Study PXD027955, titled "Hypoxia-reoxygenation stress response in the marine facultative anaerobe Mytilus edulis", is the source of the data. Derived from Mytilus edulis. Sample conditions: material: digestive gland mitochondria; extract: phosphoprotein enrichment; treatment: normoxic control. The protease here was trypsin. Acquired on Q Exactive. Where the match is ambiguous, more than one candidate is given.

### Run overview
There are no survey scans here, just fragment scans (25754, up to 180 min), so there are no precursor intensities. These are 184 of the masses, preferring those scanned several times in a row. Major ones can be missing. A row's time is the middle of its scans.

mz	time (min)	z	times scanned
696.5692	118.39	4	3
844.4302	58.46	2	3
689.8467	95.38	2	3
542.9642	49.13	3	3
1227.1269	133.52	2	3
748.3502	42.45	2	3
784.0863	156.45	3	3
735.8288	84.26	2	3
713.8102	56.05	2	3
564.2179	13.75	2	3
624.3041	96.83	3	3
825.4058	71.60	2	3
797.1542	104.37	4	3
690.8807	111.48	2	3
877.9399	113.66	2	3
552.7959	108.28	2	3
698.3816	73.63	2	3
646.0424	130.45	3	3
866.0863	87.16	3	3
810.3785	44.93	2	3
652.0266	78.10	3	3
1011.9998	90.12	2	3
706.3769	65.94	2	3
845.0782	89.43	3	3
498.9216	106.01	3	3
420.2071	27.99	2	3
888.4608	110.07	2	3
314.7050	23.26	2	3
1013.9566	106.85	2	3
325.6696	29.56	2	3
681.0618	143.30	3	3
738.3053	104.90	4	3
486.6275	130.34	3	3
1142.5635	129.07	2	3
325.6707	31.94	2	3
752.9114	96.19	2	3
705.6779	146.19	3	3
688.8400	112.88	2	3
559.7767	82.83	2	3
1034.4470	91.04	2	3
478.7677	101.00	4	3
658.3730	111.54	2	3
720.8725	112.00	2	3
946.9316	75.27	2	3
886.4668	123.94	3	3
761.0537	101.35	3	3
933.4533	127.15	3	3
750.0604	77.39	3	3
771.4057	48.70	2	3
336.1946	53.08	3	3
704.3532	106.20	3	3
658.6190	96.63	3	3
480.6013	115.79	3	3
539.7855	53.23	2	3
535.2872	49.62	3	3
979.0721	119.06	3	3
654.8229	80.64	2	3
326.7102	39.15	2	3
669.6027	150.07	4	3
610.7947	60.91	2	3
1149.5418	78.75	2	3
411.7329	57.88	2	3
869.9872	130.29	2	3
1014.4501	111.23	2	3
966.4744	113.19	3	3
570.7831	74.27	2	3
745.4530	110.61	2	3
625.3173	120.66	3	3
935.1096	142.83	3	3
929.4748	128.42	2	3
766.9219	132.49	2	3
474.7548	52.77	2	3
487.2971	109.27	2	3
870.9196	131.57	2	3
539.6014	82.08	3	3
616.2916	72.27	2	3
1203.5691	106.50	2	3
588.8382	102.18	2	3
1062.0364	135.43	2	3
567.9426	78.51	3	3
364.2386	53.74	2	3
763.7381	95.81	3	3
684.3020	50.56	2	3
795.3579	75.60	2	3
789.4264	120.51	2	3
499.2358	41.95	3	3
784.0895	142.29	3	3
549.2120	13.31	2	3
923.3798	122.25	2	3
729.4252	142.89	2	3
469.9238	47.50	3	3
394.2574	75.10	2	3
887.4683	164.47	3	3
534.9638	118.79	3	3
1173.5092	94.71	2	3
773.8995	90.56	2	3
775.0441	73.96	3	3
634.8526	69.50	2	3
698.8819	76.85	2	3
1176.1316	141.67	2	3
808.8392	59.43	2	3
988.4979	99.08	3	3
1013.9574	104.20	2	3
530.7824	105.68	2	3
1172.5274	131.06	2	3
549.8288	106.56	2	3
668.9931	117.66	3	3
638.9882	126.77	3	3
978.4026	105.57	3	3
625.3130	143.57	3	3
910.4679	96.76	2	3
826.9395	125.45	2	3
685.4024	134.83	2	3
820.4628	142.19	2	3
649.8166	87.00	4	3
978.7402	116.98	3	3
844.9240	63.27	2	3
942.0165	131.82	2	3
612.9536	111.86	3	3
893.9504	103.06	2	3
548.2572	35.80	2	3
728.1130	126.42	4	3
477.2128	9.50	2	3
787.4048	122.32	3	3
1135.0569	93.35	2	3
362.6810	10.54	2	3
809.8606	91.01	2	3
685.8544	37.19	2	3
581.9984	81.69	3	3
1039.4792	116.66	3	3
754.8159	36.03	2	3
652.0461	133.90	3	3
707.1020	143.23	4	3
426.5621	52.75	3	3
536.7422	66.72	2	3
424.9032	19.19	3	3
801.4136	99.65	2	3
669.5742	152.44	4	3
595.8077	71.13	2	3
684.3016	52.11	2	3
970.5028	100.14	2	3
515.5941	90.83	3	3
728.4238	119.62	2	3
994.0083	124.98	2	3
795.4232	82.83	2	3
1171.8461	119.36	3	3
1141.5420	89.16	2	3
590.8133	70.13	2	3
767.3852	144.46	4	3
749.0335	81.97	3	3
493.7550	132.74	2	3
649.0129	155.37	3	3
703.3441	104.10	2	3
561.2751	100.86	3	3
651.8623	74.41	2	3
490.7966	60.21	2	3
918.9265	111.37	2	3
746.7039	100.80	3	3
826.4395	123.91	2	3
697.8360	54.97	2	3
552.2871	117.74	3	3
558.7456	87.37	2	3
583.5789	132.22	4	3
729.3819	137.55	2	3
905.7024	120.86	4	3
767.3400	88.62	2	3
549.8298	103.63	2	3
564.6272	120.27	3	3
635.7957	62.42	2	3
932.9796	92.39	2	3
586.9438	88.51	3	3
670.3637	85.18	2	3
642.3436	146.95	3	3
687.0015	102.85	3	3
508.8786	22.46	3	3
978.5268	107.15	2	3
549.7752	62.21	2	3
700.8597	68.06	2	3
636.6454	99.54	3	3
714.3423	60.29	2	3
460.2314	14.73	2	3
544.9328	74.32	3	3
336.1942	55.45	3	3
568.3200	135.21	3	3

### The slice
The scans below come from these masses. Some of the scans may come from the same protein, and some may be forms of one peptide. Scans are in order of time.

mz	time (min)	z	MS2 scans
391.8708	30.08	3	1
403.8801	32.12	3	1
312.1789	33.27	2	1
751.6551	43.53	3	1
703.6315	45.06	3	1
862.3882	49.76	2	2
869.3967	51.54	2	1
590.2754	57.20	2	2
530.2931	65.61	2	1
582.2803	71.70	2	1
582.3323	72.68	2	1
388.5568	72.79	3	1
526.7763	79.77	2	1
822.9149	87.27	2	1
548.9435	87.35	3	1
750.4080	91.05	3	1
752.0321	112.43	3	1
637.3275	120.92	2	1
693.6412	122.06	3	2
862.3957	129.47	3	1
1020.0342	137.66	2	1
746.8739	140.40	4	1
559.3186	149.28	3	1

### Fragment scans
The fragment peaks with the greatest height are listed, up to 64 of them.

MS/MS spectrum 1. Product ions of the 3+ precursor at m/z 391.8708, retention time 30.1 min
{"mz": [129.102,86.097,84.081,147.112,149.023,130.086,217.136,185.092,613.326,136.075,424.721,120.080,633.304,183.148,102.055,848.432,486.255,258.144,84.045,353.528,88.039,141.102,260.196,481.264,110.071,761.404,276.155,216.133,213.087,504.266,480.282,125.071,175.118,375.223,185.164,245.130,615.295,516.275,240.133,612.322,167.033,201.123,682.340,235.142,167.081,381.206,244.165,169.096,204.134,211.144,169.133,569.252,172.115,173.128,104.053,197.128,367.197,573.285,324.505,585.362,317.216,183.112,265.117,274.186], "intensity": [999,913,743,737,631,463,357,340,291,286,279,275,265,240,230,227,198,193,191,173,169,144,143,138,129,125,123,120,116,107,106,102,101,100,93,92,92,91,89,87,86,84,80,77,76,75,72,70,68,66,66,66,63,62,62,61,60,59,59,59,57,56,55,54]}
Labelled peaks: 147.112 is y1+ +K; 276.155 is y2+ +E; 375.223 is y3+ +V; 504.266 is y4+ +E; 633.304 is y5+ +E; 761.404 is y6+ +K; 381.206 is y6++; 848.432 is y7+ +S; 424.721 is y7++; 481.264 is y8++ +I; 353.528 is y9+++ +P; 213.087 is b2+ +DP; 129.102 is y1-H2O+; 130.086 is y1-NH3+; 258.144 is y2-H2O+; 486.255 is y4-H2O+; 615.295 is y5-H2O+; 88.039 is a1+; 185.092 is a2+; 84.045 is immonium E-H2O; 84.081 is immonium K-NH3; 86.097 is immonium L/I; 102.055 is immonium E
Matches: {"DPISKEEVEK": 0.99}
Source protein: TraB domain-containing protein (MEDL_27325, A0A8S3RWN0)

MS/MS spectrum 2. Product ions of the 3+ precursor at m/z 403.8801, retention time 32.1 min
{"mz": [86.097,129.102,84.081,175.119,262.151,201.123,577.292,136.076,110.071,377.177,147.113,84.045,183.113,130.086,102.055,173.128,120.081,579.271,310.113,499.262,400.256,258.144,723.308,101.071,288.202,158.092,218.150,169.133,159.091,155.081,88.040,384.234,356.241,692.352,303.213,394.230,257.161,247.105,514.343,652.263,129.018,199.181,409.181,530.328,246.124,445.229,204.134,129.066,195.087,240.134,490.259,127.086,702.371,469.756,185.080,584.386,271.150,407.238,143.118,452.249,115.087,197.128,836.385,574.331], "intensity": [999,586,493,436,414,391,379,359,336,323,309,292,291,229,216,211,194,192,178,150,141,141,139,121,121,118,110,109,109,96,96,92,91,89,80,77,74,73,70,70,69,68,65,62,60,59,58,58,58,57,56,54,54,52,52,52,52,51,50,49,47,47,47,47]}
Labelled peaks: 147.113 is y1+ +K; 574.331 is y5+; 702.371 is y6+ +Q; 469.756 is y8++ +HV; 409.181 is b4+; 129.102 is y1-H2O+; 130.086 is y1-NH3+; 257.161 is y2-H2O+; 258.144 is y2-NH3+; 310.113 is internal DGH; 84.045 is immonium Q-NH3; 84.081 is immonium K-NH3; 86.097 is immonium L/I; 88.040 is immonium D; 101.071 is immonium Q; 110.071 is immonium H
Matches: {"VDGHVQDAIQK": 0.99}
Source protein: Succinate-semialdehyde dehydrogenase (MEDL_10638, A0A8S3QK55)

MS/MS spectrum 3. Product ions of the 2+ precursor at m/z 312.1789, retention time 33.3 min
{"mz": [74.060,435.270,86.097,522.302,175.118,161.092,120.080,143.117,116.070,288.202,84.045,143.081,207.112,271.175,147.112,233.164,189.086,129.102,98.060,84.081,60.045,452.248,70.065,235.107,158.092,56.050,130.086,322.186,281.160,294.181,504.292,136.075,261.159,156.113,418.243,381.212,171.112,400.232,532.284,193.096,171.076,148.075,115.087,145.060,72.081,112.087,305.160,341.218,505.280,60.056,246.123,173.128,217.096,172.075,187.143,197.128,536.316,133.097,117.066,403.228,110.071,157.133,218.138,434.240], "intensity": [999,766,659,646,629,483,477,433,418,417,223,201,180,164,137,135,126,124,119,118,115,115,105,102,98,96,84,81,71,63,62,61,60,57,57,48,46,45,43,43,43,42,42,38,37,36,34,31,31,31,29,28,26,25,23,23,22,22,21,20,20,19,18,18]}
Labelled peaks: none made
Matches: unidentified

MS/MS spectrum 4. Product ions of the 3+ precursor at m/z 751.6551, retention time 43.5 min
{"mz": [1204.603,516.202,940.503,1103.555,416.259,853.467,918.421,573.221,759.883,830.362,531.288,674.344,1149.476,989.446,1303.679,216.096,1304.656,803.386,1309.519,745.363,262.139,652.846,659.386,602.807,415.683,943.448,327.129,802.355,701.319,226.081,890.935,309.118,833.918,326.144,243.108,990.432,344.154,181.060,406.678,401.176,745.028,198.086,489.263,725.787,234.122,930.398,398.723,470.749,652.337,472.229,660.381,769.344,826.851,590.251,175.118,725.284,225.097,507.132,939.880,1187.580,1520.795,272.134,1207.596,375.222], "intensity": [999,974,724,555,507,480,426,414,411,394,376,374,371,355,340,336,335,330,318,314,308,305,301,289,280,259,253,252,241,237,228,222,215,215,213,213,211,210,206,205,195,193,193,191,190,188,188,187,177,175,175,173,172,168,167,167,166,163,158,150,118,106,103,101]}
Labelled peaks: 262.139 is y2+ +DK; 375.222 is y3+ +L; 489.263 is y4+ +N; 674.344 is y6+ +GQ; 803.386 is y7+ +E; 918.421 is y8+ +D; 989.446 is y9+ +A; 1149.476 is y10+ +C(cam); 1309.519 is y11+ +C(cam); 272.134 is b2+ +RD; 401.176 is b3+ +E; 516.202 is b4+ +N(deam); 573.221 is b5+ +G; 701.319 is b6+ +K; 830.362 is b7+ +E; 415.683 is b7++; 943.448 is b8+ +I; 472.229 is b8++; 725.284 is b12++; 406.678 is b7-H2O++; 507.132 is internal C(cam)C(cam)AD; 725.787 is b12++ M+1
Matches: {"RDEN(deam)GKEIC(cam)C(cam)ADEGQNLDK as its M+1 isotope": 0.90}
Source protein: a variant or close relative of TNFSF10 (MEDL_3071, A0A8S3PV99)

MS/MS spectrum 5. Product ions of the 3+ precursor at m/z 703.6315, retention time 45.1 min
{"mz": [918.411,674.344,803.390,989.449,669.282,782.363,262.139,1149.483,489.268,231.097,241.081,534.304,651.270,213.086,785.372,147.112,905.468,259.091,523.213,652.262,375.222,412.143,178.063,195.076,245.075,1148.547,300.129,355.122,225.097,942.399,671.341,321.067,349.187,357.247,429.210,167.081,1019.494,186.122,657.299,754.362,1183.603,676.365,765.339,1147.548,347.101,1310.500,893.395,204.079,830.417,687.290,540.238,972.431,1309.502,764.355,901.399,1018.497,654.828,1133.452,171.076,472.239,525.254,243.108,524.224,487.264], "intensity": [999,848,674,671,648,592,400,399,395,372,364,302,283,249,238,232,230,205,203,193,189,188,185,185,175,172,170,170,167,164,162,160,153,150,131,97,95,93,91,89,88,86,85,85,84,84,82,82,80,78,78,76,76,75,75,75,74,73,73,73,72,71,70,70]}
Labelled peaks: 147.112 is y1+ +K; 262.139 is y2+ +D; 375.222 is y3+ +L; 489.268 is y4+ +N; 674.344 is y6+ +GQ; 803.390 is y7+ +E; 918.411 is y8+ +D; 989.449 is y9+ +A; 1149.483 is y10+ +C(cam); 1309.502 is y11+ +C(cam); 259.091 is b2+ +EE; 687.290 is b6+; 472.239 is y4-NH3+; 785.372 is y7-H2O+; 972.431 is y9-NH3+; 241.081 is b2-H2O+; 355.122 is b3-H2O+; 412.143 is b4-H2O+; 540.238 is b5-H2O+; 669.282 is b6-H2O+; 782.363 is b7-H2O+; 942.399 is b8-H2O+; 231.097 is a2+; 186.122 is internal GK; 243.108 is internal QN; 245.075 is internal DE; 300.129 is internal GQN; 321.067 is internal C(cam)C(cam); 347.101 is internal C(cam)AD; 429.210 is internal ENGK; 1310.500 is y11+ M+1
Matches: {"EENGKEIC(cam)C(cam)ADEGQNLDK": 0.99}
Source protein: TNFSF10 (MEDL_3071, A0A8S3PV99)

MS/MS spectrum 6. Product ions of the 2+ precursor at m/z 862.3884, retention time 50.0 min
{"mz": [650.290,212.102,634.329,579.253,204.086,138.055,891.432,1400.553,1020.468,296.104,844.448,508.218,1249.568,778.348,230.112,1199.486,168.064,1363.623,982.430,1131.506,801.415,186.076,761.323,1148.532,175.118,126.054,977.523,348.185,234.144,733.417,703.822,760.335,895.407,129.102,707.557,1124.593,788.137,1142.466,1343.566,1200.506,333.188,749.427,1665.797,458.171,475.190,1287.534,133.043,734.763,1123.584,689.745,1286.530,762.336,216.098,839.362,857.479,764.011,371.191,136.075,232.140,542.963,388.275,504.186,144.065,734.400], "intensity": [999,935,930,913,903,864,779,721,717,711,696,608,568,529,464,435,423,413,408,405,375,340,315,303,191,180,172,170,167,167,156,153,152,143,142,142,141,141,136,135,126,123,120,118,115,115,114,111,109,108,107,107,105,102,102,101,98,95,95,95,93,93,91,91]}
Labelled peaks: 234.144 is y2+ +SK; 348.185 is y3+ +N; 508.218 is y4+ +C(cam); 579.253 is y5+ +A; 650.290 is y6+ +A; 778.348 is y7+ +Q; 891.432 is y8+ +L; 1020.468 is y9+ +E; 1148.532 is y10+ +Q; 1249.568 is y11+ +T; 1363.623 is y12+ +N; 230.112 is b3+ +ASA; 475.190 is b5+ +MN; 129.102 is y1-H2O+; 760.335 is y7-H2O+; 761.323 is y7-NH3+; 1131.506 is y10-NH3+; 212.102 is b3-H2O+; 458.171 is b5-NH3+; 216.098 is internal NT; 371.191 is internal QEL; 133.043 is immonium C(cam)
Matches: {"ASAMNTQELQAAC(cam)NSK": 0.99}
Source protein: a variant or close relative of TNFSF10 (MEDL_3071, A0A8S3PV99)

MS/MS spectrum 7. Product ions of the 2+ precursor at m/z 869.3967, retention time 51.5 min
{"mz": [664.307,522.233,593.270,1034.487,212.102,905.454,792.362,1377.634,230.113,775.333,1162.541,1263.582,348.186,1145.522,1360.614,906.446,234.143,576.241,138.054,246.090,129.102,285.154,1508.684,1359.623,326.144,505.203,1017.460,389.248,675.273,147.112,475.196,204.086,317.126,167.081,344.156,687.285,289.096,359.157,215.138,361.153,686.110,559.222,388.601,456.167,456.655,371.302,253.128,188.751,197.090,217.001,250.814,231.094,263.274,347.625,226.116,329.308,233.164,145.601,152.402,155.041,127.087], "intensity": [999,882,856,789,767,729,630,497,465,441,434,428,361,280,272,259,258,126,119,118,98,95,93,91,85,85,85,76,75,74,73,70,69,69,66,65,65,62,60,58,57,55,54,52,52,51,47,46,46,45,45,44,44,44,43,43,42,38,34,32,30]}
Against scan 6, this peptide measures about 14.02 Da heavier. Recurring here: that scan's b3+, b5+, y2+ and y3+. Moved by the same mass: that scan's y4+ to 522.233, y5+ to 593.270, y6+ to 664.307, y7+ to 792.362, y8+ to 905.454.
Labelled peaks: 147.112 is y1+ +K; 234.143 is y2+ +S; 348.186 is y3+ +N; 522.233 is y4+ +C(pam); 593.270 is y5+ +A; 664.307 is y6+ +A; 792.362 is y7+ +Q; 905.454 is y8+ +L; 1034.487 is y9+ +E; 1162.541 is y10+ +Q; 1263.582 is y11+ +T; 1377.634 is y12+ +N; 1508.684 is y13+ +M; 230.113 is b3+ +ASA; 361.153 is b4+ +M; 475.196 is b5+ +N; 576.241 is b6+ +T; 1145.522 is b11+; 129.102 is y1-H2O+; 505.203 is y4-NH3+; 775.333 is y7-NH3+; 1017.460 is y9-NH3+; 1359.623 is y12-H2O+; 1360.614 is y12-NH3+; 212.102 is b3-H2O+; 559.222 is b6-NH3+; 246.090 is internal MN; 289.096 is internal C(pam)N; 317.126 is internal AMN; 326.144 is internal NTQ-H2O; 344.156 is internal NTQ; 359.157 is internal TQE
Matches: {"ASAMNTQELQAAC(pam)NSK": 0.90}
Source protein: a variant or close relative of TNFSF10 (MEDL_3071, A0A8S3PV99)

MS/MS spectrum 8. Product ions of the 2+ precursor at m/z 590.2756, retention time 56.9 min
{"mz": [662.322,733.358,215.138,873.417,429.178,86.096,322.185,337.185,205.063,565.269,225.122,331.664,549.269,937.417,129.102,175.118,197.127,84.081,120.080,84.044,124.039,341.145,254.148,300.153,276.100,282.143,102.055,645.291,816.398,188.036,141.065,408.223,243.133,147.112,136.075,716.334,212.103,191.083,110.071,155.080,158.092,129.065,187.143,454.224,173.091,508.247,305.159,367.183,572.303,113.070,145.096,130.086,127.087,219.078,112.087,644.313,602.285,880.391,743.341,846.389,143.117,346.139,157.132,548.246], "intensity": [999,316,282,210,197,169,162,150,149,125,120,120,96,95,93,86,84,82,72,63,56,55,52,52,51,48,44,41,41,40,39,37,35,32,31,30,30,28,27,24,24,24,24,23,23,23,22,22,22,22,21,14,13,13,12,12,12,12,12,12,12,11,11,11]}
Labelled peaks: 175.118 is y1+ +R; 322.185 is y2+ +F; 508.247 is y4+ +GE; 565.269 is y5+ +G; 662.322 is y6+ +P; 331.664 is y6++; 733.358 is y7+ +A; 367.183 is y7++; 880.391 is y8+ +M(ox); 937.417 is y9+ +G; 243.133 is b2+ +EL; 300.153 is b3+ +G; 158.092 is y1-NH3+; 305.159 is y2-NH3+; 548.246 is y5-NH3+; 644.313 is y6-H2O+; 645.291 is y6-NH3+; 716.334 is y7-NH3+; 816.398 is y8-CH4SO+; 873.417 is y9-CH4SO+; 225.122 is b2-H2O+; 282.143 is b3-H2O+; 429.178 is b4-H2O+; 454.224 is b5-CH4SO+; 102.055 is a1+; 215.138 is a2+; 127.087 is internal PG-CO; 155.080 is internal PG; 191.083 is internal M(ox)A-CO; 205.063 is internal GM(ox); 212.103 is internal PGG; 219.078 is internal M(ox)A; 276.100 is internal GM(ox)A; 341.145 is internal PGGE; 84.044 is immonium E-H2O; 86.096 is immonium L/I; 112.087 is immonium R-NH3; 120.080 is immonium F
Matches: {"ELGM(ox)APGGEFR": 0.99}
Source protein: TraB domain-containing protein (MEDL_27325, A0A8S3RWN0)

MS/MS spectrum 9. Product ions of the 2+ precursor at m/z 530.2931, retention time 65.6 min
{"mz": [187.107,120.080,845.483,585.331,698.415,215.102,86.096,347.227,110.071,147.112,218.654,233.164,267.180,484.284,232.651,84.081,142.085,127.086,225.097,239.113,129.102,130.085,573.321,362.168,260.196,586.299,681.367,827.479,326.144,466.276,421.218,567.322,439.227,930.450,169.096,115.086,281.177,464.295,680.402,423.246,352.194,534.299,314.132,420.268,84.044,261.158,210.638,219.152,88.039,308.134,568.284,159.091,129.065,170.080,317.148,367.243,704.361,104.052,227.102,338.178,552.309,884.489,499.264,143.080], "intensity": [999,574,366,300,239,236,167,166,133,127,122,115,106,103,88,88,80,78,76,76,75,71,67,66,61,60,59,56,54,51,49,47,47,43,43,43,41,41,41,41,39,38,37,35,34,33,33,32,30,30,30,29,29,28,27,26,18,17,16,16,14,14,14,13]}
Labelled peaks: 147.112 is y1+ +K; 260.196 is y2+ +L; 347.227 is y3+ +S; 484.284 is y4+ +H; 585.331 is y5+ +T; 698.415 is y6+ +L; 845.483 is y7+ +F; 423.246 is y7++; 215.102 is b2+ +DV; 362.168 is b3+ +F; 129.102 is y1-H2O+; 130.085 is y1-NH3+; 466.276 is y4-H2O+; 567.322 is y5-H2O+; 680.402 is y6-H2O+; 827.479 is y7-H2O+; 88.039 is a1+; 187.107 is a2+; 225.097 is internal HS; 233.164 is internal FL-CO; 239.113 is internal TH; 261.158 is internal FL; 308.134 is internal THS-H2O; 326.144 is internal THS; 338.178 is internal HSL; 352.194 is internal LTH; 439.227 is internal LTHS; 499.264 is internal FLTH; 84.081 is immonium K-NH3; 86.096 is immonium L/I; 110.071 is immonium H; 120.080 is immonium F
Matches: {"DVFLTHSLK": 0.99}
Source protein: TraB domain-containing protein (MEDL_27325, A0A8S3RWN0)
Likely also present: LPRPPPPEMPESLK (3+, m/z 529.96): 367.243 is b3+; 464.295 is b4+; 573.321 is y5+; 704.361 is y6+; 884.489 is b8+; 930.450 is y8+

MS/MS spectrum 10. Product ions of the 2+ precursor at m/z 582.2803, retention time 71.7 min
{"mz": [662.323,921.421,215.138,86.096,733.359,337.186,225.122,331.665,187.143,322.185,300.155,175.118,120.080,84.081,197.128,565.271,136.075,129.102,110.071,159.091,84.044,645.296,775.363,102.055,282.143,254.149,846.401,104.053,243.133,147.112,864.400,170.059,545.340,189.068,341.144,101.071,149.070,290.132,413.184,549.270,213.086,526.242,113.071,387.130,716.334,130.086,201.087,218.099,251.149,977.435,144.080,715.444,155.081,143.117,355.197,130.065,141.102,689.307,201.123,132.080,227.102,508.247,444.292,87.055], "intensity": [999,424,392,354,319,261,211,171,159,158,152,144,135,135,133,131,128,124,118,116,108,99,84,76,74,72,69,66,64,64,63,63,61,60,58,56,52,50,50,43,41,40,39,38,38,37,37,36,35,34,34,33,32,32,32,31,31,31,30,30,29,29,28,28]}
Compared with scan 8, this peptide measures about 15.99 Da lighter. Recurring here: that scan's b3+, y1+, y2+, y4+, y5+, y6+, y6++ and y7+. Shifted by that mass: that scan's y8+ to 864.400, y9+ to 921.421.
Labelled peaks: 175.118 is y1+ +R; 322.185 is y2+ +F; 508.247 is y4+ +GE; 565.271 is y5+ +G; 662.323 is y6+ +P; 331.665 is y6++; 733.359 is y7+ +A; 864.400 is y8+ +M; 921.421 is y9+ +G; 243.133 is b2+ +EL; 300.155 is b3+ +G; 645.296 is y6-NH3+; 716.334 is y7-NH3+; 225.122 is b2-H2O+; 282.143 is b3-H2O+; 413.184 is b4-H2O+; 102.055 is a1+; 215.138 is a2+; 155.081 is internal PG; 189.068 is internal GM; 341.144 is internal PGGE; 84.044 is immonium E-H2O; 86.096 is immonium L/I; 104.053 is immonium M; 120.080 is immonium F
Matches: {"ELGMAPGGEFR": 0.99}
Source protein: TraB domain-containing protein (MEDL_27325, A0A8S3RWN0)

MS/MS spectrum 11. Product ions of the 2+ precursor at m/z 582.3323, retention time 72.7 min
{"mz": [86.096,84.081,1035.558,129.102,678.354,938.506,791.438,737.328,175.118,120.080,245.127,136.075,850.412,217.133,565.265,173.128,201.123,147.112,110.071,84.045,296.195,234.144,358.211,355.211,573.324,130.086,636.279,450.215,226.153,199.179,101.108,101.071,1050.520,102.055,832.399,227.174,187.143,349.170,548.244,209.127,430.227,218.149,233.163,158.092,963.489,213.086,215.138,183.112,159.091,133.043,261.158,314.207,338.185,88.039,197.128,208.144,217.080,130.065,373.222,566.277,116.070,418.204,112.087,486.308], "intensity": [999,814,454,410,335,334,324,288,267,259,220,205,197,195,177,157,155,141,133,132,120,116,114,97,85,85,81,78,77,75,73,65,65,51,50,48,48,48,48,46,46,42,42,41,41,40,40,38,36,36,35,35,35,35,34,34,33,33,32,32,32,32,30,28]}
Labelled peaks: 175.118 is y1+ +R; 418.204 is y3+ +QD; 565.265 is y4+ +F; 678.354 is y5+ +I; 791.438 is y6+ +I; 938.506 is y7+ +F; 1035.558 is y8+ +P; 226.153 is b2+ +KP; 373.222 is b3+ +F; 486.308 is b4+ +I; 158.092 is y1-NH3+; 548.244 is y4-NH3+; 208.144 is b2-H2O+; 209.127 is b2-NH3+; 355.211 is b3-H2O+; 101.108 is a1+; 573.324 is prec-H2O++; 199.179 is internal II-CO; 217.133 is internal PF-CO; 227.174 is internal II; 233.163 is internal FI-CO; 245.127 is internal PF; 261.158 is internal FI; 358.211 is internal PFI; 84.045 is immonium Q-NH3; 84.081 is immonium K-NH3; 86.096 is immonium L/I; 88.039 is immonium D; 101.071 is immonium Q; 112.087 is immonium R-NH3; 120.080 is immonium F
Matches: {"KPFIIFQDR": 0.99}
Source protein: long-chain-fatty-acid--CoA ligase (MEDL_19201, A0A8S3R9D1)

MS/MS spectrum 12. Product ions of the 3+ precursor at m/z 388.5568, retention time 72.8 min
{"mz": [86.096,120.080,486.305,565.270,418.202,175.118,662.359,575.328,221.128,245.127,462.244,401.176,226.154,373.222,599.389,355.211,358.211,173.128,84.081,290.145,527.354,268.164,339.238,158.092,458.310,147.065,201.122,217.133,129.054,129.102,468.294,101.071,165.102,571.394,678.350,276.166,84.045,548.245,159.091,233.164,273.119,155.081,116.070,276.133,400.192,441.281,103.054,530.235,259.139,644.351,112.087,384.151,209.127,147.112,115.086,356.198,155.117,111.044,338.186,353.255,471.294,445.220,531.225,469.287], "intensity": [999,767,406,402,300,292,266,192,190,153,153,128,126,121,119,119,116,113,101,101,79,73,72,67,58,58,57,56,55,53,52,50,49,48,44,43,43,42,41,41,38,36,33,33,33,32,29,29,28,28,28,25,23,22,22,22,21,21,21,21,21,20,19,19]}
Same neutral mass as scan 11, in a different charge state and at about the same time. Shared peaks include that scan's b2+, b3+, b4+, y1+, y3+, y4+ and y5+.
Labelled peaks: 175.118 is y1+ +R; 290.145 is y2+ +D; 418.202 is y3+ +Q; 565.270 is y4+ +F; 678.350 is y5+ +I; 226.154 is b2+ +KP; 373.222 is b3+ +F; 486.305 is b4+ +I; 599.389 is b5+ +I; 158.092 is y1-NH3+; 273.119 is y2-NH3+; 400.192 is y3-H2O+; 401.176 is y3-NH3+; 548.245 is y4-NH3+; 209.127 is b2-NH3+; 355.211 is b3-H2O+; 356.198 is b3-NH3+; 468.294 is b4-H2O+; 458.310 is a4+; 571.394 is a5+; 217.133 is internal PF-CO; 245.127 is internal PF; 276.133 is internal FQ; 358.211 is internal PFI; 471.294 is internal PFII; 84.045 is immonium Q-NH3; 84.081 is immonium K-NH3; 86.096 is immonium L/I; 101.071 is immonium Q; 112.087 is immonium R-NH3; 120.080 is immonium F
Matches: {"KPFIIFQDR": 0.99}
Source protein: long-chain-fatty-acid--CoA ligase (MEDL_19201, A0A8S3R9D1)

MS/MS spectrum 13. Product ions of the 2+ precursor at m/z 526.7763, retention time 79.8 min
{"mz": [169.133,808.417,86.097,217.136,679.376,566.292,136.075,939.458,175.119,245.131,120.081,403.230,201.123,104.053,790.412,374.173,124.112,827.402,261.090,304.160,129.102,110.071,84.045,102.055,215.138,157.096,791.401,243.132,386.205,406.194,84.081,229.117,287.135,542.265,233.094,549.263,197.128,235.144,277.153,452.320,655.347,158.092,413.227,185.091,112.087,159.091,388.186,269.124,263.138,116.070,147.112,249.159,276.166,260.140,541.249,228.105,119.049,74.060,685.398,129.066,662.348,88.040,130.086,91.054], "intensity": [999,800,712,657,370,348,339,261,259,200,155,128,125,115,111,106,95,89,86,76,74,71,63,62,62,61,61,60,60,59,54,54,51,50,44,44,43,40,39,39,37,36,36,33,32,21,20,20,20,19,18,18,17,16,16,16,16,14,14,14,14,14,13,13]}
Labelled peaks: 175.119 is y1+ +R; 304.160 is y2+ +E; 403.230 is y3+ +V; 566.292 is y4+ +Y; 679.376 is y5+ +L; 808.417 is y6+ +E; 939.458 is y7+ +M; 245.131 is b2+ +LM; 374.173 is b3+ +E; 158.092 is y1-NH3+; 287.135 is y2-NH3+; 386.205 is y3-NH3+; 549.263 is y4-NH3+; 662.348 is y5-NH3+; 790.412 is y6-H2O+; 217.136 is a2+; 201.123 is internal VE-CO; 215.138 is internal EL-CO; 229.117 is internal VE; 233.094 is internal ME-CO; 235.144 is internal YV-CO; 243.132 is internal EL; 249.159 is internal LY-CO; 261.090 is internal ME; 263.138 is internal YV; 277.153 is internal LY; 388.186 is internal ELY-H2O; 406.194 is internal ELY; 84.045 is immonium E-H2O; 86.097 is immonium L/I; 102.055 is immonium E; 104.053 is immonium M; 112.087 is immonium R-NH3; 136.075 is immonium Y
Matches: {"LMELYVER": 0.99}
Source protein: TNFSF10 (MEDL_3071, A0A8S3PV99)

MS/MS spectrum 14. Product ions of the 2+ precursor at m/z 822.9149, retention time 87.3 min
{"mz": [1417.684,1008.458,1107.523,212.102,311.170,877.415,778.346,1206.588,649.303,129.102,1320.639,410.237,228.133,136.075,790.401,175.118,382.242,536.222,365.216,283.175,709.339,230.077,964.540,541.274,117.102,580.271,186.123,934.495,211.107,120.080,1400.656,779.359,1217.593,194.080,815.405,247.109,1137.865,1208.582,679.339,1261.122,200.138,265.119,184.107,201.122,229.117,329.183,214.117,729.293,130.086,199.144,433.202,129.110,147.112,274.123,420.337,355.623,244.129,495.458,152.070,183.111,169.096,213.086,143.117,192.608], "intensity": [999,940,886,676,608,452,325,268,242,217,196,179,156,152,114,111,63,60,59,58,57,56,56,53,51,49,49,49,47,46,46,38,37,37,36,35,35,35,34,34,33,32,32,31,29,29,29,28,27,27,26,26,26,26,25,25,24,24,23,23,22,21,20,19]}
Labelled peaks: 175.118 is y1+ +R; 536.222 is y4+ +C(cam)NS; 649.303 is y5+ +L; 778.346 is y6+ +E; 877.415 is y7+ +V; 1008.458 is y8+ +M; 1107.523 is y9+ +V; 1206.588 is y10+ +V; 1320.639 is y11+ +N; 1417.684 is y12+ +P; 709.339 is y12++; 228.133 is b2+ +VQ; 1400.656 is y12-NH3+; 211.107 is b2-NH3+; 200.138 is a2+; 184.107 is internal PN-CO; 186.123 is internal NV-CO; 199.144 is internal VV; 201.122 is internal VE-CO; 212.102 is internal PN; 214.117 is internal NV; 229.117 is internal VE; 311.170 is internal PNV; 410.237 is internal PNVV; 541.274 is internal PNVVM
Matches: {"VQPNVVMVELC(cam)NSR": 0.99}
Source protein: TraB domain-containing protein (MEDL_27325, A0A8S3RWN0)

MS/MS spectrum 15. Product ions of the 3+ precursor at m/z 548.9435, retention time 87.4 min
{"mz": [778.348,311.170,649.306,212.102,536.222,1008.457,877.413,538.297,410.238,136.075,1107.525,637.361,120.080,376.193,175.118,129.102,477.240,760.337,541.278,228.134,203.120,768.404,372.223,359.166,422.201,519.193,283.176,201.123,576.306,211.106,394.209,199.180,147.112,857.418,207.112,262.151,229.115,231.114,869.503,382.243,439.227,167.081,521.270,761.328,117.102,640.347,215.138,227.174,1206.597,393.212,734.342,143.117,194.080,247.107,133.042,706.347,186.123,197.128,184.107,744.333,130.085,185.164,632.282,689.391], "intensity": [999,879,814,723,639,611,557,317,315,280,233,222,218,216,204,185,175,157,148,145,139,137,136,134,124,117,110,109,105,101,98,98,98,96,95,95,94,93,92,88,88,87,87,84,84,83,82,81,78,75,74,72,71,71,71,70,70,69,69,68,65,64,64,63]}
Same neutral mass as scan 14, at another charge and at about the same time. The peaks in common include scan 14's y1+, y4+, y5+, y6+, y7+, y8+, y9+ and y10+.
Labelled peaks: 175.118 is y1+ +R; 262.151 is y2+ +S; 376.193 is y3+ +N; 536.222 is y4+ +C(cam); 649.306 is y5+ +L; 778.348 is y6+ +E; 877.413 is y7+ +V; 1008.457 is y8+ +M; 1107.525 is y9+ +V; 1206.597 is y10+ +V; 228.134 is b2+ +VQ; 439.227 is b4+ +PN; 538.297 is b5+ +V; 637.361 is b6+ +V; 768.404 is b7+ +M; 359.166 is y3-NH3+; 519.193 is y4-NH3+; 632.282 is y5-NH3+; 760.337 is y6-H2O+; 761.328 is y6-NH3+; 211.106 is b2-NH3+; 422.201 is b4-NH3+; 521.270 is b5-NH3+; 184.107 is internal PN-CO; 201.123 is internal VE-CO; 203.120 is internal VM-CO; 212.102 is internal PN; 229.115 is internal VE; 231.114 is internal VM; 311.170 is internal PNV; 410.238 is internal PNVV; 541.278 is internal PNVVM; 640.347 is internal PNVVMV; 133.042 is immonium C(cam)
Matches: {"VQPNVVMVELC(cam)NSR": 0.99}
Source protein: TraB domain-containing protein (MEDL_27325, A0A8S3RWN0)

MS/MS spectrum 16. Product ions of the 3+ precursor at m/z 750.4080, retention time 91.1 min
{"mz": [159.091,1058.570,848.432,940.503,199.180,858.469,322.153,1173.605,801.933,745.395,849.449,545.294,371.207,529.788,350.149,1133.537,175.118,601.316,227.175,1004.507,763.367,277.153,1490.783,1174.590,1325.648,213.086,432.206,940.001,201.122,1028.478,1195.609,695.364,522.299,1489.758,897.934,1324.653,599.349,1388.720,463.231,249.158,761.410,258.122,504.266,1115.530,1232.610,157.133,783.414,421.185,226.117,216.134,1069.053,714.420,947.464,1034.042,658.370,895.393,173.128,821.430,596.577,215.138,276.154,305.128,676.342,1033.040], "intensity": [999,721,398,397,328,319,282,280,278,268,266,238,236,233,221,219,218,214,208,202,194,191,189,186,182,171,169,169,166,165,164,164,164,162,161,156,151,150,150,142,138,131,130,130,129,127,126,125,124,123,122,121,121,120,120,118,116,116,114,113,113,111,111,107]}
Compared with scan 1, this peptide measures about 1075.61 Da heavier. The peaks in common include that scan's y2+, y4+, y6+ and y7+.
Labelled peaks: 276.154 is y2+ +EK; 504.266 is y4+ +EV; 761.410 is y6+ +KE; 848.432 is y7+ +S; 1058.570 is y9+ +PI; 529.788 is y9++; 1173.605 is y10+ +D; 1388.720 is y12+ +SK; 1489.758 is y13+ +T; 745.395 is y13++; 801.933 is y14++ +I; 858.469 is y15++ +L; 940.001 is y16++ +Y; 1033.040 is y17++ +W; 371.207 is b3+ +LAW; 157.133 is a2+; 421.185 is internal AWY; 432.206 is internal TSKD; 463.231 is internal WYL; 159.091 is immonium W
Matches: {"LAWYLITSKDPISKEEVEK": 0.99}
Source protein: TraB domain-containing protein (MEDL_27325, A0A8S3RWN0)

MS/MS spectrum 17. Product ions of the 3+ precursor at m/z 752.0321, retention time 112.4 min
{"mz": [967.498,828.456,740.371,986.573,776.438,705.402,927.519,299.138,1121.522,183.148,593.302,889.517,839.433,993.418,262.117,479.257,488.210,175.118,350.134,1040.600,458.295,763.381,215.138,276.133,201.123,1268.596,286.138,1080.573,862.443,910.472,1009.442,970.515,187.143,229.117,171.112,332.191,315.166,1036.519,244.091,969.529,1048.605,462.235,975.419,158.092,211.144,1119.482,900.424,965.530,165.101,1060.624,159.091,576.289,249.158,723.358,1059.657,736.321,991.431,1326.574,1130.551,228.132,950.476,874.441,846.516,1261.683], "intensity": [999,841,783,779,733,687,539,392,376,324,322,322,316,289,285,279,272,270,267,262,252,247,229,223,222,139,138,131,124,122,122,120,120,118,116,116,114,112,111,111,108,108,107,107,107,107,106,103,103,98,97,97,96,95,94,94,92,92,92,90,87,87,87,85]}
Labelled peaks: 332.191 is y3+ +NAK; 479.257 is y4+ +F; 593.302 is y5+ +N; 740.371 is y6+ +F; 839.433 is y7+ +V; 910.472 is y8+ +A; 967.498 is y9+ +G; 1080.573 is y10+ +I; 874.441 is y16++; 276.133 is b2+ +FQ; 736.321 is b7+; 201.123 is y2-NH3+; 315.166 is y3-NH3+; 462.235 is y4-NH3+; 950.476 is y9-NH3+; 993.418 is b10-H2O+; 1326.574 is b13-H2O+; 228.132 is internal GAV
Matches: {"FQGSSTQSTSYIGAVFNFNAK": 0.99}
Source protein: TNFSF10 (MEDL_3071, A0A8S3PV99)

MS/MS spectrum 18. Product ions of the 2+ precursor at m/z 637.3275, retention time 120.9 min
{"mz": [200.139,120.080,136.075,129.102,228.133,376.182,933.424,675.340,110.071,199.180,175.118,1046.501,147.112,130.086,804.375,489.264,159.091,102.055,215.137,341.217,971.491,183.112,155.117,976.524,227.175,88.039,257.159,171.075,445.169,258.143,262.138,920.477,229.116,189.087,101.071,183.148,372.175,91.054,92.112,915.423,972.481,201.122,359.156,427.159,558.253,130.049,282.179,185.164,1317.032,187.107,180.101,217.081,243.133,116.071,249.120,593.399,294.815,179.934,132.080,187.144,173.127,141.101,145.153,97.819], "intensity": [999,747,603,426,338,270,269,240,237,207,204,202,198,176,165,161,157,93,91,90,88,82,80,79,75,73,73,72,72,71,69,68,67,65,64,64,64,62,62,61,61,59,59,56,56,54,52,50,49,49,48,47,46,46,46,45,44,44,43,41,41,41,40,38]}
Labelled peaks: 147.112 is y1+ +K; 262.138 is y2+ +D; 376.182 is y3+ +N; 489.264 is y4+ +I; 675.340 is y5+ +W; 804.375 is y6+ +E; 933.424 is y7+ +E; 1046.501 is y8+ +I; 228.133 is b2+ +NL; 341.217 is b3+ +I; 129.102 is y1-H2O+; 130.086 is y1-NH3+; 359.156 is y3-NH3+; 915.423 is y7-H2O+; 200.139 is a2+; 199.180 is internal LI-CO; 215.137 is internal IE-CO; 227.175 is internal LI; 243.133 is internal IE; 372.175 is internal IEE; 427.159 is internal EEW-H2O; 445.169 is internal EEW; 558.253 is internal IEEW; 88.039 is immonium D; 102.055 is immonium E; 159.091 is immonium W
Matches: {"NLIEEWINDK": 0.99}
Source protein: alkaline phosphatase (MEDL_55813, A0A8S3UCU8)

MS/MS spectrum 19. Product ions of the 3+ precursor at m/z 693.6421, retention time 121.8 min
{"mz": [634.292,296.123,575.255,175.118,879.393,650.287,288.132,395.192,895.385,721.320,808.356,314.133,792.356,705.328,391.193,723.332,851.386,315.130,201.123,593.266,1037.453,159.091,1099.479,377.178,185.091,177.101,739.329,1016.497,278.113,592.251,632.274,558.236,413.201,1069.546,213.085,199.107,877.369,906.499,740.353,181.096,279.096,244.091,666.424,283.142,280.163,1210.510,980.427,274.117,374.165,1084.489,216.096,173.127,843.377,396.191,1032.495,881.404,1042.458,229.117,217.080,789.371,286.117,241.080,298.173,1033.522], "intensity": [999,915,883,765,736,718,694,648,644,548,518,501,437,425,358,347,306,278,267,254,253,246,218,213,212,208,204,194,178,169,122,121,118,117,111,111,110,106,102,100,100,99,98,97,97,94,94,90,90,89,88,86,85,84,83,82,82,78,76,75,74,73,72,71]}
Labelled peaks: none made
Matches: no confident match

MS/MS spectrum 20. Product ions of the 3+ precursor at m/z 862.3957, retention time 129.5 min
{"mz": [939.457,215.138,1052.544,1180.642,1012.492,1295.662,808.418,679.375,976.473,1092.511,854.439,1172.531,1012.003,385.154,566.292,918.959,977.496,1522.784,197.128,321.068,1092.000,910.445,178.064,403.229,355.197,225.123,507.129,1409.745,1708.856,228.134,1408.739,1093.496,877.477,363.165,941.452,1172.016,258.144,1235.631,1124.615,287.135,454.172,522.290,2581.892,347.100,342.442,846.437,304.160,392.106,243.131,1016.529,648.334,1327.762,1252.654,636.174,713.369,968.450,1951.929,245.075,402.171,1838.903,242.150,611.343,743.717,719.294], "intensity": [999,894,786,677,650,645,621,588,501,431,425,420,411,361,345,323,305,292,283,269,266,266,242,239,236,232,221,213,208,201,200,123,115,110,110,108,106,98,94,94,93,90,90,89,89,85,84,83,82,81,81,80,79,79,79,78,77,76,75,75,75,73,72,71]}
Compared with scan 13, the neutral mass is about 1532.63 Da heavier. The peaks in common include that scan's y2+, y3+, y4+, y5+, y6+ and y7+.
Labelled peaks: 304.160 is y2+ +ER; 403.229 is y3+ +V; 566.292 is y4+ +Y; 679.375 is y5+ +L; 808.418 is y6+ +E; 939.457 is y7+ +M; 1052.544 is y8+ +L; 1180.642 is y9+ +K; 1295.662 is y10+ +D; 648.334 is y10++; 1408.739 is y11+ +L; 1522.784 is y12+ +N; 854.439 is y14++ +GQ; 918.959 is y15++ +E; 1951.929 is y16+ +D; 976.473 is y16++; 1012.003 is y17++ +A; 1092.000 is y18++ +C(cam); 1172.016 is y19++ +C(cam); 243.131 is b2+ +EI; 287.135 is y2-NH3+; 910.445 is y15-NH3++; 225.123 is b2-H2O+; 385.154 is b3-H2O+; 215.138 is a2+; 228.134 is internal NL; 245.075 is internal DE; 321.068 is internal C(cam)C(cam); 347.100 is internal C(cam)AD; 392.106 is internal C(cam)C(cam)A; 507.129 is internal C(cam)C(cam)AD; 1092.511 is y18++ M+1; 1409.745 is y11+ M+1
Matches: {"EIC(cam)C(cam)ADEGQNLDKLMELYVER": 0.99}
Source protein: TNFSF10 (MEDL_3071, A0A8S3PV99)

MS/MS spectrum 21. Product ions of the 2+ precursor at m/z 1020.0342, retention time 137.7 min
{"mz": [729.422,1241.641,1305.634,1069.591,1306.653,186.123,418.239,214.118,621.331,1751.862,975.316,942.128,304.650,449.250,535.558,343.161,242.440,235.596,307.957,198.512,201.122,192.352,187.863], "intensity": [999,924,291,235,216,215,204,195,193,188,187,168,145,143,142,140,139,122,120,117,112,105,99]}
Labelled peaks: 418.239 is y4+; 729.422 is y7+ +PTI; 1305.634 is y13+; 214.118 is b2+ +NV; 621.331 is b5+ +IFF; 1069.591 is y11-CH4SO+; 1241.641 is y13-CH4SO+; 186.123 is a2+; 343.161 is internal LGDG
Matches: {"NVIFFLGDGM(ox)SIPTITAAR": 0.90}
Source protein: alkaline phosphatase (MEDL_55813, A0A8S3UCU8)

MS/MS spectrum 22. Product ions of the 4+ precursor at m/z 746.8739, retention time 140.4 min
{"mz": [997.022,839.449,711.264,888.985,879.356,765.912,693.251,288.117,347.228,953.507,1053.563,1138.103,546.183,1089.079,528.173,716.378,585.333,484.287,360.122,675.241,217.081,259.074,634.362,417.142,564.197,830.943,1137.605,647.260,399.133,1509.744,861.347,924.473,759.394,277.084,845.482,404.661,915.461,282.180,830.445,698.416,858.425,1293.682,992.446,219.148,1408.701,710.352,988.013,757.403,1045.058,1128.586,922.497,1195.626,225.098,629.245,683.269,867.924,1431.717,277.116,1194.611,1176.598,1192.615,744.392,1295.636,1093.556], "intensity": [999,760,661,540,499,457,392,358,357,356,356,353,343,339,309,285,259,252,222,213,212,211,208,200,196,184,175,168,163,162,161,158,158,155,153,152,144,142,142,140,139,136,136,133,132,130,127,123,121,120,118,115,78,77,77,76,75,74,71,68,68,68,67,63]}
Compared with scan 9, this peptide measures about 1924.89 Da heavier. The peaks in common include scan 9's y3+, y4+, y5+, y6+ and y7+.
Labelled peaks: 347.228 is y3+ +SLK; 484.287 is y4+ +H; 585.333 is y5+ +T; 698.416 is y6+ +L; 845.482 is y7+ +F; 716.378 is y12++; 765.912 is y13++ +V; 839.449 is y14++ +F; 888.985 is y15++ +V; 953.507 is y16++ +E; 997.022 is y17++ +S; 1053.563 is y18++ +L; 1089.079 is y19++ +A; 1137.605 is y20++ +P; 277.084 is b2+ +EM(ox); 564.197 is b5+ +TGE; 711.264 is b6+ +F; 879.356 is b8+ +PA; 992.446 is b9+ +L; 757.403 is y13-NH3++; 830.445 is y14-H2O++; 830.943 is y14-NH3++; 988.013 is y17-H2O++; 1045.058 is y18-NH3++; 259.074 is b2-H2O+; 360.122 is b3-H2O+; 417.142 is b4-H2O+; 546.183 is b5-H2O+; 693.251 is b6-H2O+; 861.347 is b8-H2O+; 683.269 is a6+; 217.081 is internal SE; 225.098 is internal HS; 277.116 is internal EF; 282.180 is internal PAL; 288.117 is internal TGE; 1138.103 is y20++ M+1
Matches: {"EM(ox)TGEFPALSEVFVSERDVFLTHSLK": 0.99}
Source protein: TraB domain-containing protein (MEDL_27325, A0A8S3RWN0)

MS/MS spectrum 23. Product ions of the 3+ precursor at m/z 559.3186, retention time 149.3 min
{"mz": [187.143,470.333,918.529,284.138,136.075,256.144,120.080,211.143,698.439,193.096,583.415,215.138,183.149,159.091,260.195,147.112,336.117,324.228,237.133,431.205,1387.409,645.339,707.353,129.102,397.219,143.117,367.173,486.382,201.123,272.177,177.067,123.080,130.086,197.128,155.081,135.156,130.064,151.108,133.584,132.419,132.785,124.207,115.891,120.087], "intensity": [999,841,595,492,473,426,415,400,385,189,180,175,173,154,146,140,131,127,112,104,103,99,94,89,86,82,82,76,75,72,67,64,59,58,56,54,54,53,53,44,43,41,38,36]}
Labelled peaks: 147.112 is y1+ +K; 260.195 is y2+ +L; 187.143 is y3++ +I; 470.333 is y4+ +P; 583.415 is y5+ +L; 698.439 is y6+ +D; 918.529 is y8+ +GY; 215.138 is b2+ +TL; 645.339 is b5+ +FPW; 129.102 is y1-H2O+; 130.086 is y1-NH3+; 197.128 is b2-H2O+; 183.149 is internal LP-CO; 211.143 is internal LP; 256.144 is internal PW-CO; 284.138 is internal PW; 324.228 is internal LPI; 336.117 is internal GYD; 397.219 is internal PWI; 431.205 is internal FPW; 120.080 is immonium F; 136.075 is immonium Y; 159.091 is immonium W
Matches: {"TLFPWIGYDLPILK": 0.99}
Source protein: long-chain-fatty-acid--CoA ligase (MEDL_19201, A0A8S3R9D1)

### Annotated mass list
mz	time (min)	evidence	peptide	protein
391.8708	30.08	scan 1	DPISKEEVEK	TraB domain-containing protein (A0A8S3RWN0)
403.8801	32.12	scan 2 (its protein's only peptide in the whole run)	VDGHVQDAIQK	Succinate-semialdehyde dehydrogenase (A0A8S3QK55) (rests on one peptide)
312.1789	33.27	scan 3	unknown	-
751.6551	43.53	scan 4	RDEN(deam)GKEIC(cam)C(cam)ADEGQNLDK as its M+1 isotope	a variant or close relative of TNFSF10 (A0A8S3PV99)
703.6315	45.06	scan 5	EENGKEIC(cam)C(cam)ADEGQNLDK	TNFSF10 (A0A8S3PV99)
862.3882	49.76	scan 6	ASAMNTQELQAAC(cam)NSK	a variant or close relative of TNFSF10 (A0A8S3PV99)
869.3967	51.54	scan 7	ASAMNTQELQAAC(pam)NSK	a variant or close relative of TNFSF10 (A0A8S3PV99)
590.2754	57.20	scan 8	ELGM(ox)APGGEFR	TraB domain-containing protein (A0A8S3RWN0)
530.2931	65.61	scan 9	DVFLTHSLK	TraB domain-containing protein (A0A8S3RWN0)
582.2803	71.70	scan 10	ELGMAPGGEFR	TraB domain-containing protein (A0A8S3RWN0)
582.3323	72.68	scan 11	KPFIIFQDR	long-chain-fatty-acid--CoA ligase (A0A8S3R9D1)
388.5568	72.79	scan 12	KPFIIFQDR	long-chain-fatty-acid--CoA ligase (A0A8S3R9D1)
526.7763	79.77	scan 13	LMELYVER	TNFSF10 (A0A8S3PV99)
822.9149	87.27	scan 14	VQPNVVMVELC(cam)NSR	TraB domain-containing protein (A0A8S3RWN0)
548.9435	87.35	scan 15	VQPNVVMVELC(cam)NSR	TraB domain-containing protein (A0A8S3RWN0)
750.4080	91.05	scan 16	LAWYLITSKDPISKEEVEK	TraB domain-containing protein (A0A8S3RWN0)
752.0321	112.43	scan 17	FQGSSTQSTSYIGAVFNFNAK	TNFSF10 (A0A8S3PV99)
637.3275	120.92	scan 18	NLIEEWINDK	alkaline phosphatase (A0A8S3UCU8)
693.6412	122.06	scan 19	unknown	-
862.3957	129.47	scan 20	EIC(cam)C(cam)ADEGQNLDKLMELYVER	TNFSF10 (A0A8S3PV99)
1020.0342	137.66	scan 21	NVIFFLGDGM(ox)SIPTITAAR	alkaline phosphatase (A0A8S3UCU8)
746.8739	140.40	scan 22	EM(ox)TGEFPALSEVFVSERDVFLTHSLK	TraB domain-containing protein (A0A8S3RWN0)
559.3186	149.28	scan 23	TLFPWIGYDLPILK	long-chain-fatty-acid--CoA ligase (A0A8S3R9D1)

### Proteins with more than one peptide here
- Scans 1, 8, 9, 10, 14, 15, 16 and 22: 6 peptides of TraB domain-containing protein (MEDL_27325, A0A8S3RWN0). These scans cover residues 101-114, 165-175, 215-233 and 246-271 of its 363 residues.
- Scans 4, 5, 6, 7, 13, 17 and 20: 6 peptides of TNFSF10 (MEDL_3071, A0A8S3PV99) or of its close relatives.
- Scans 11, 12 and 23: 2 peptides of long-chain-fatty-acid--CoA ligase (MEDL_19201, A0A8S3R9D1). These scans cover residues 26-39 and 72-80 of its 610 residues.
- Scans 18 and 21: 2 peptides of alkaline phosphatase (MEDL_55813, A0A8S3UCU8). These scans cover residues 53-71 and 251-260 of its 551 residues.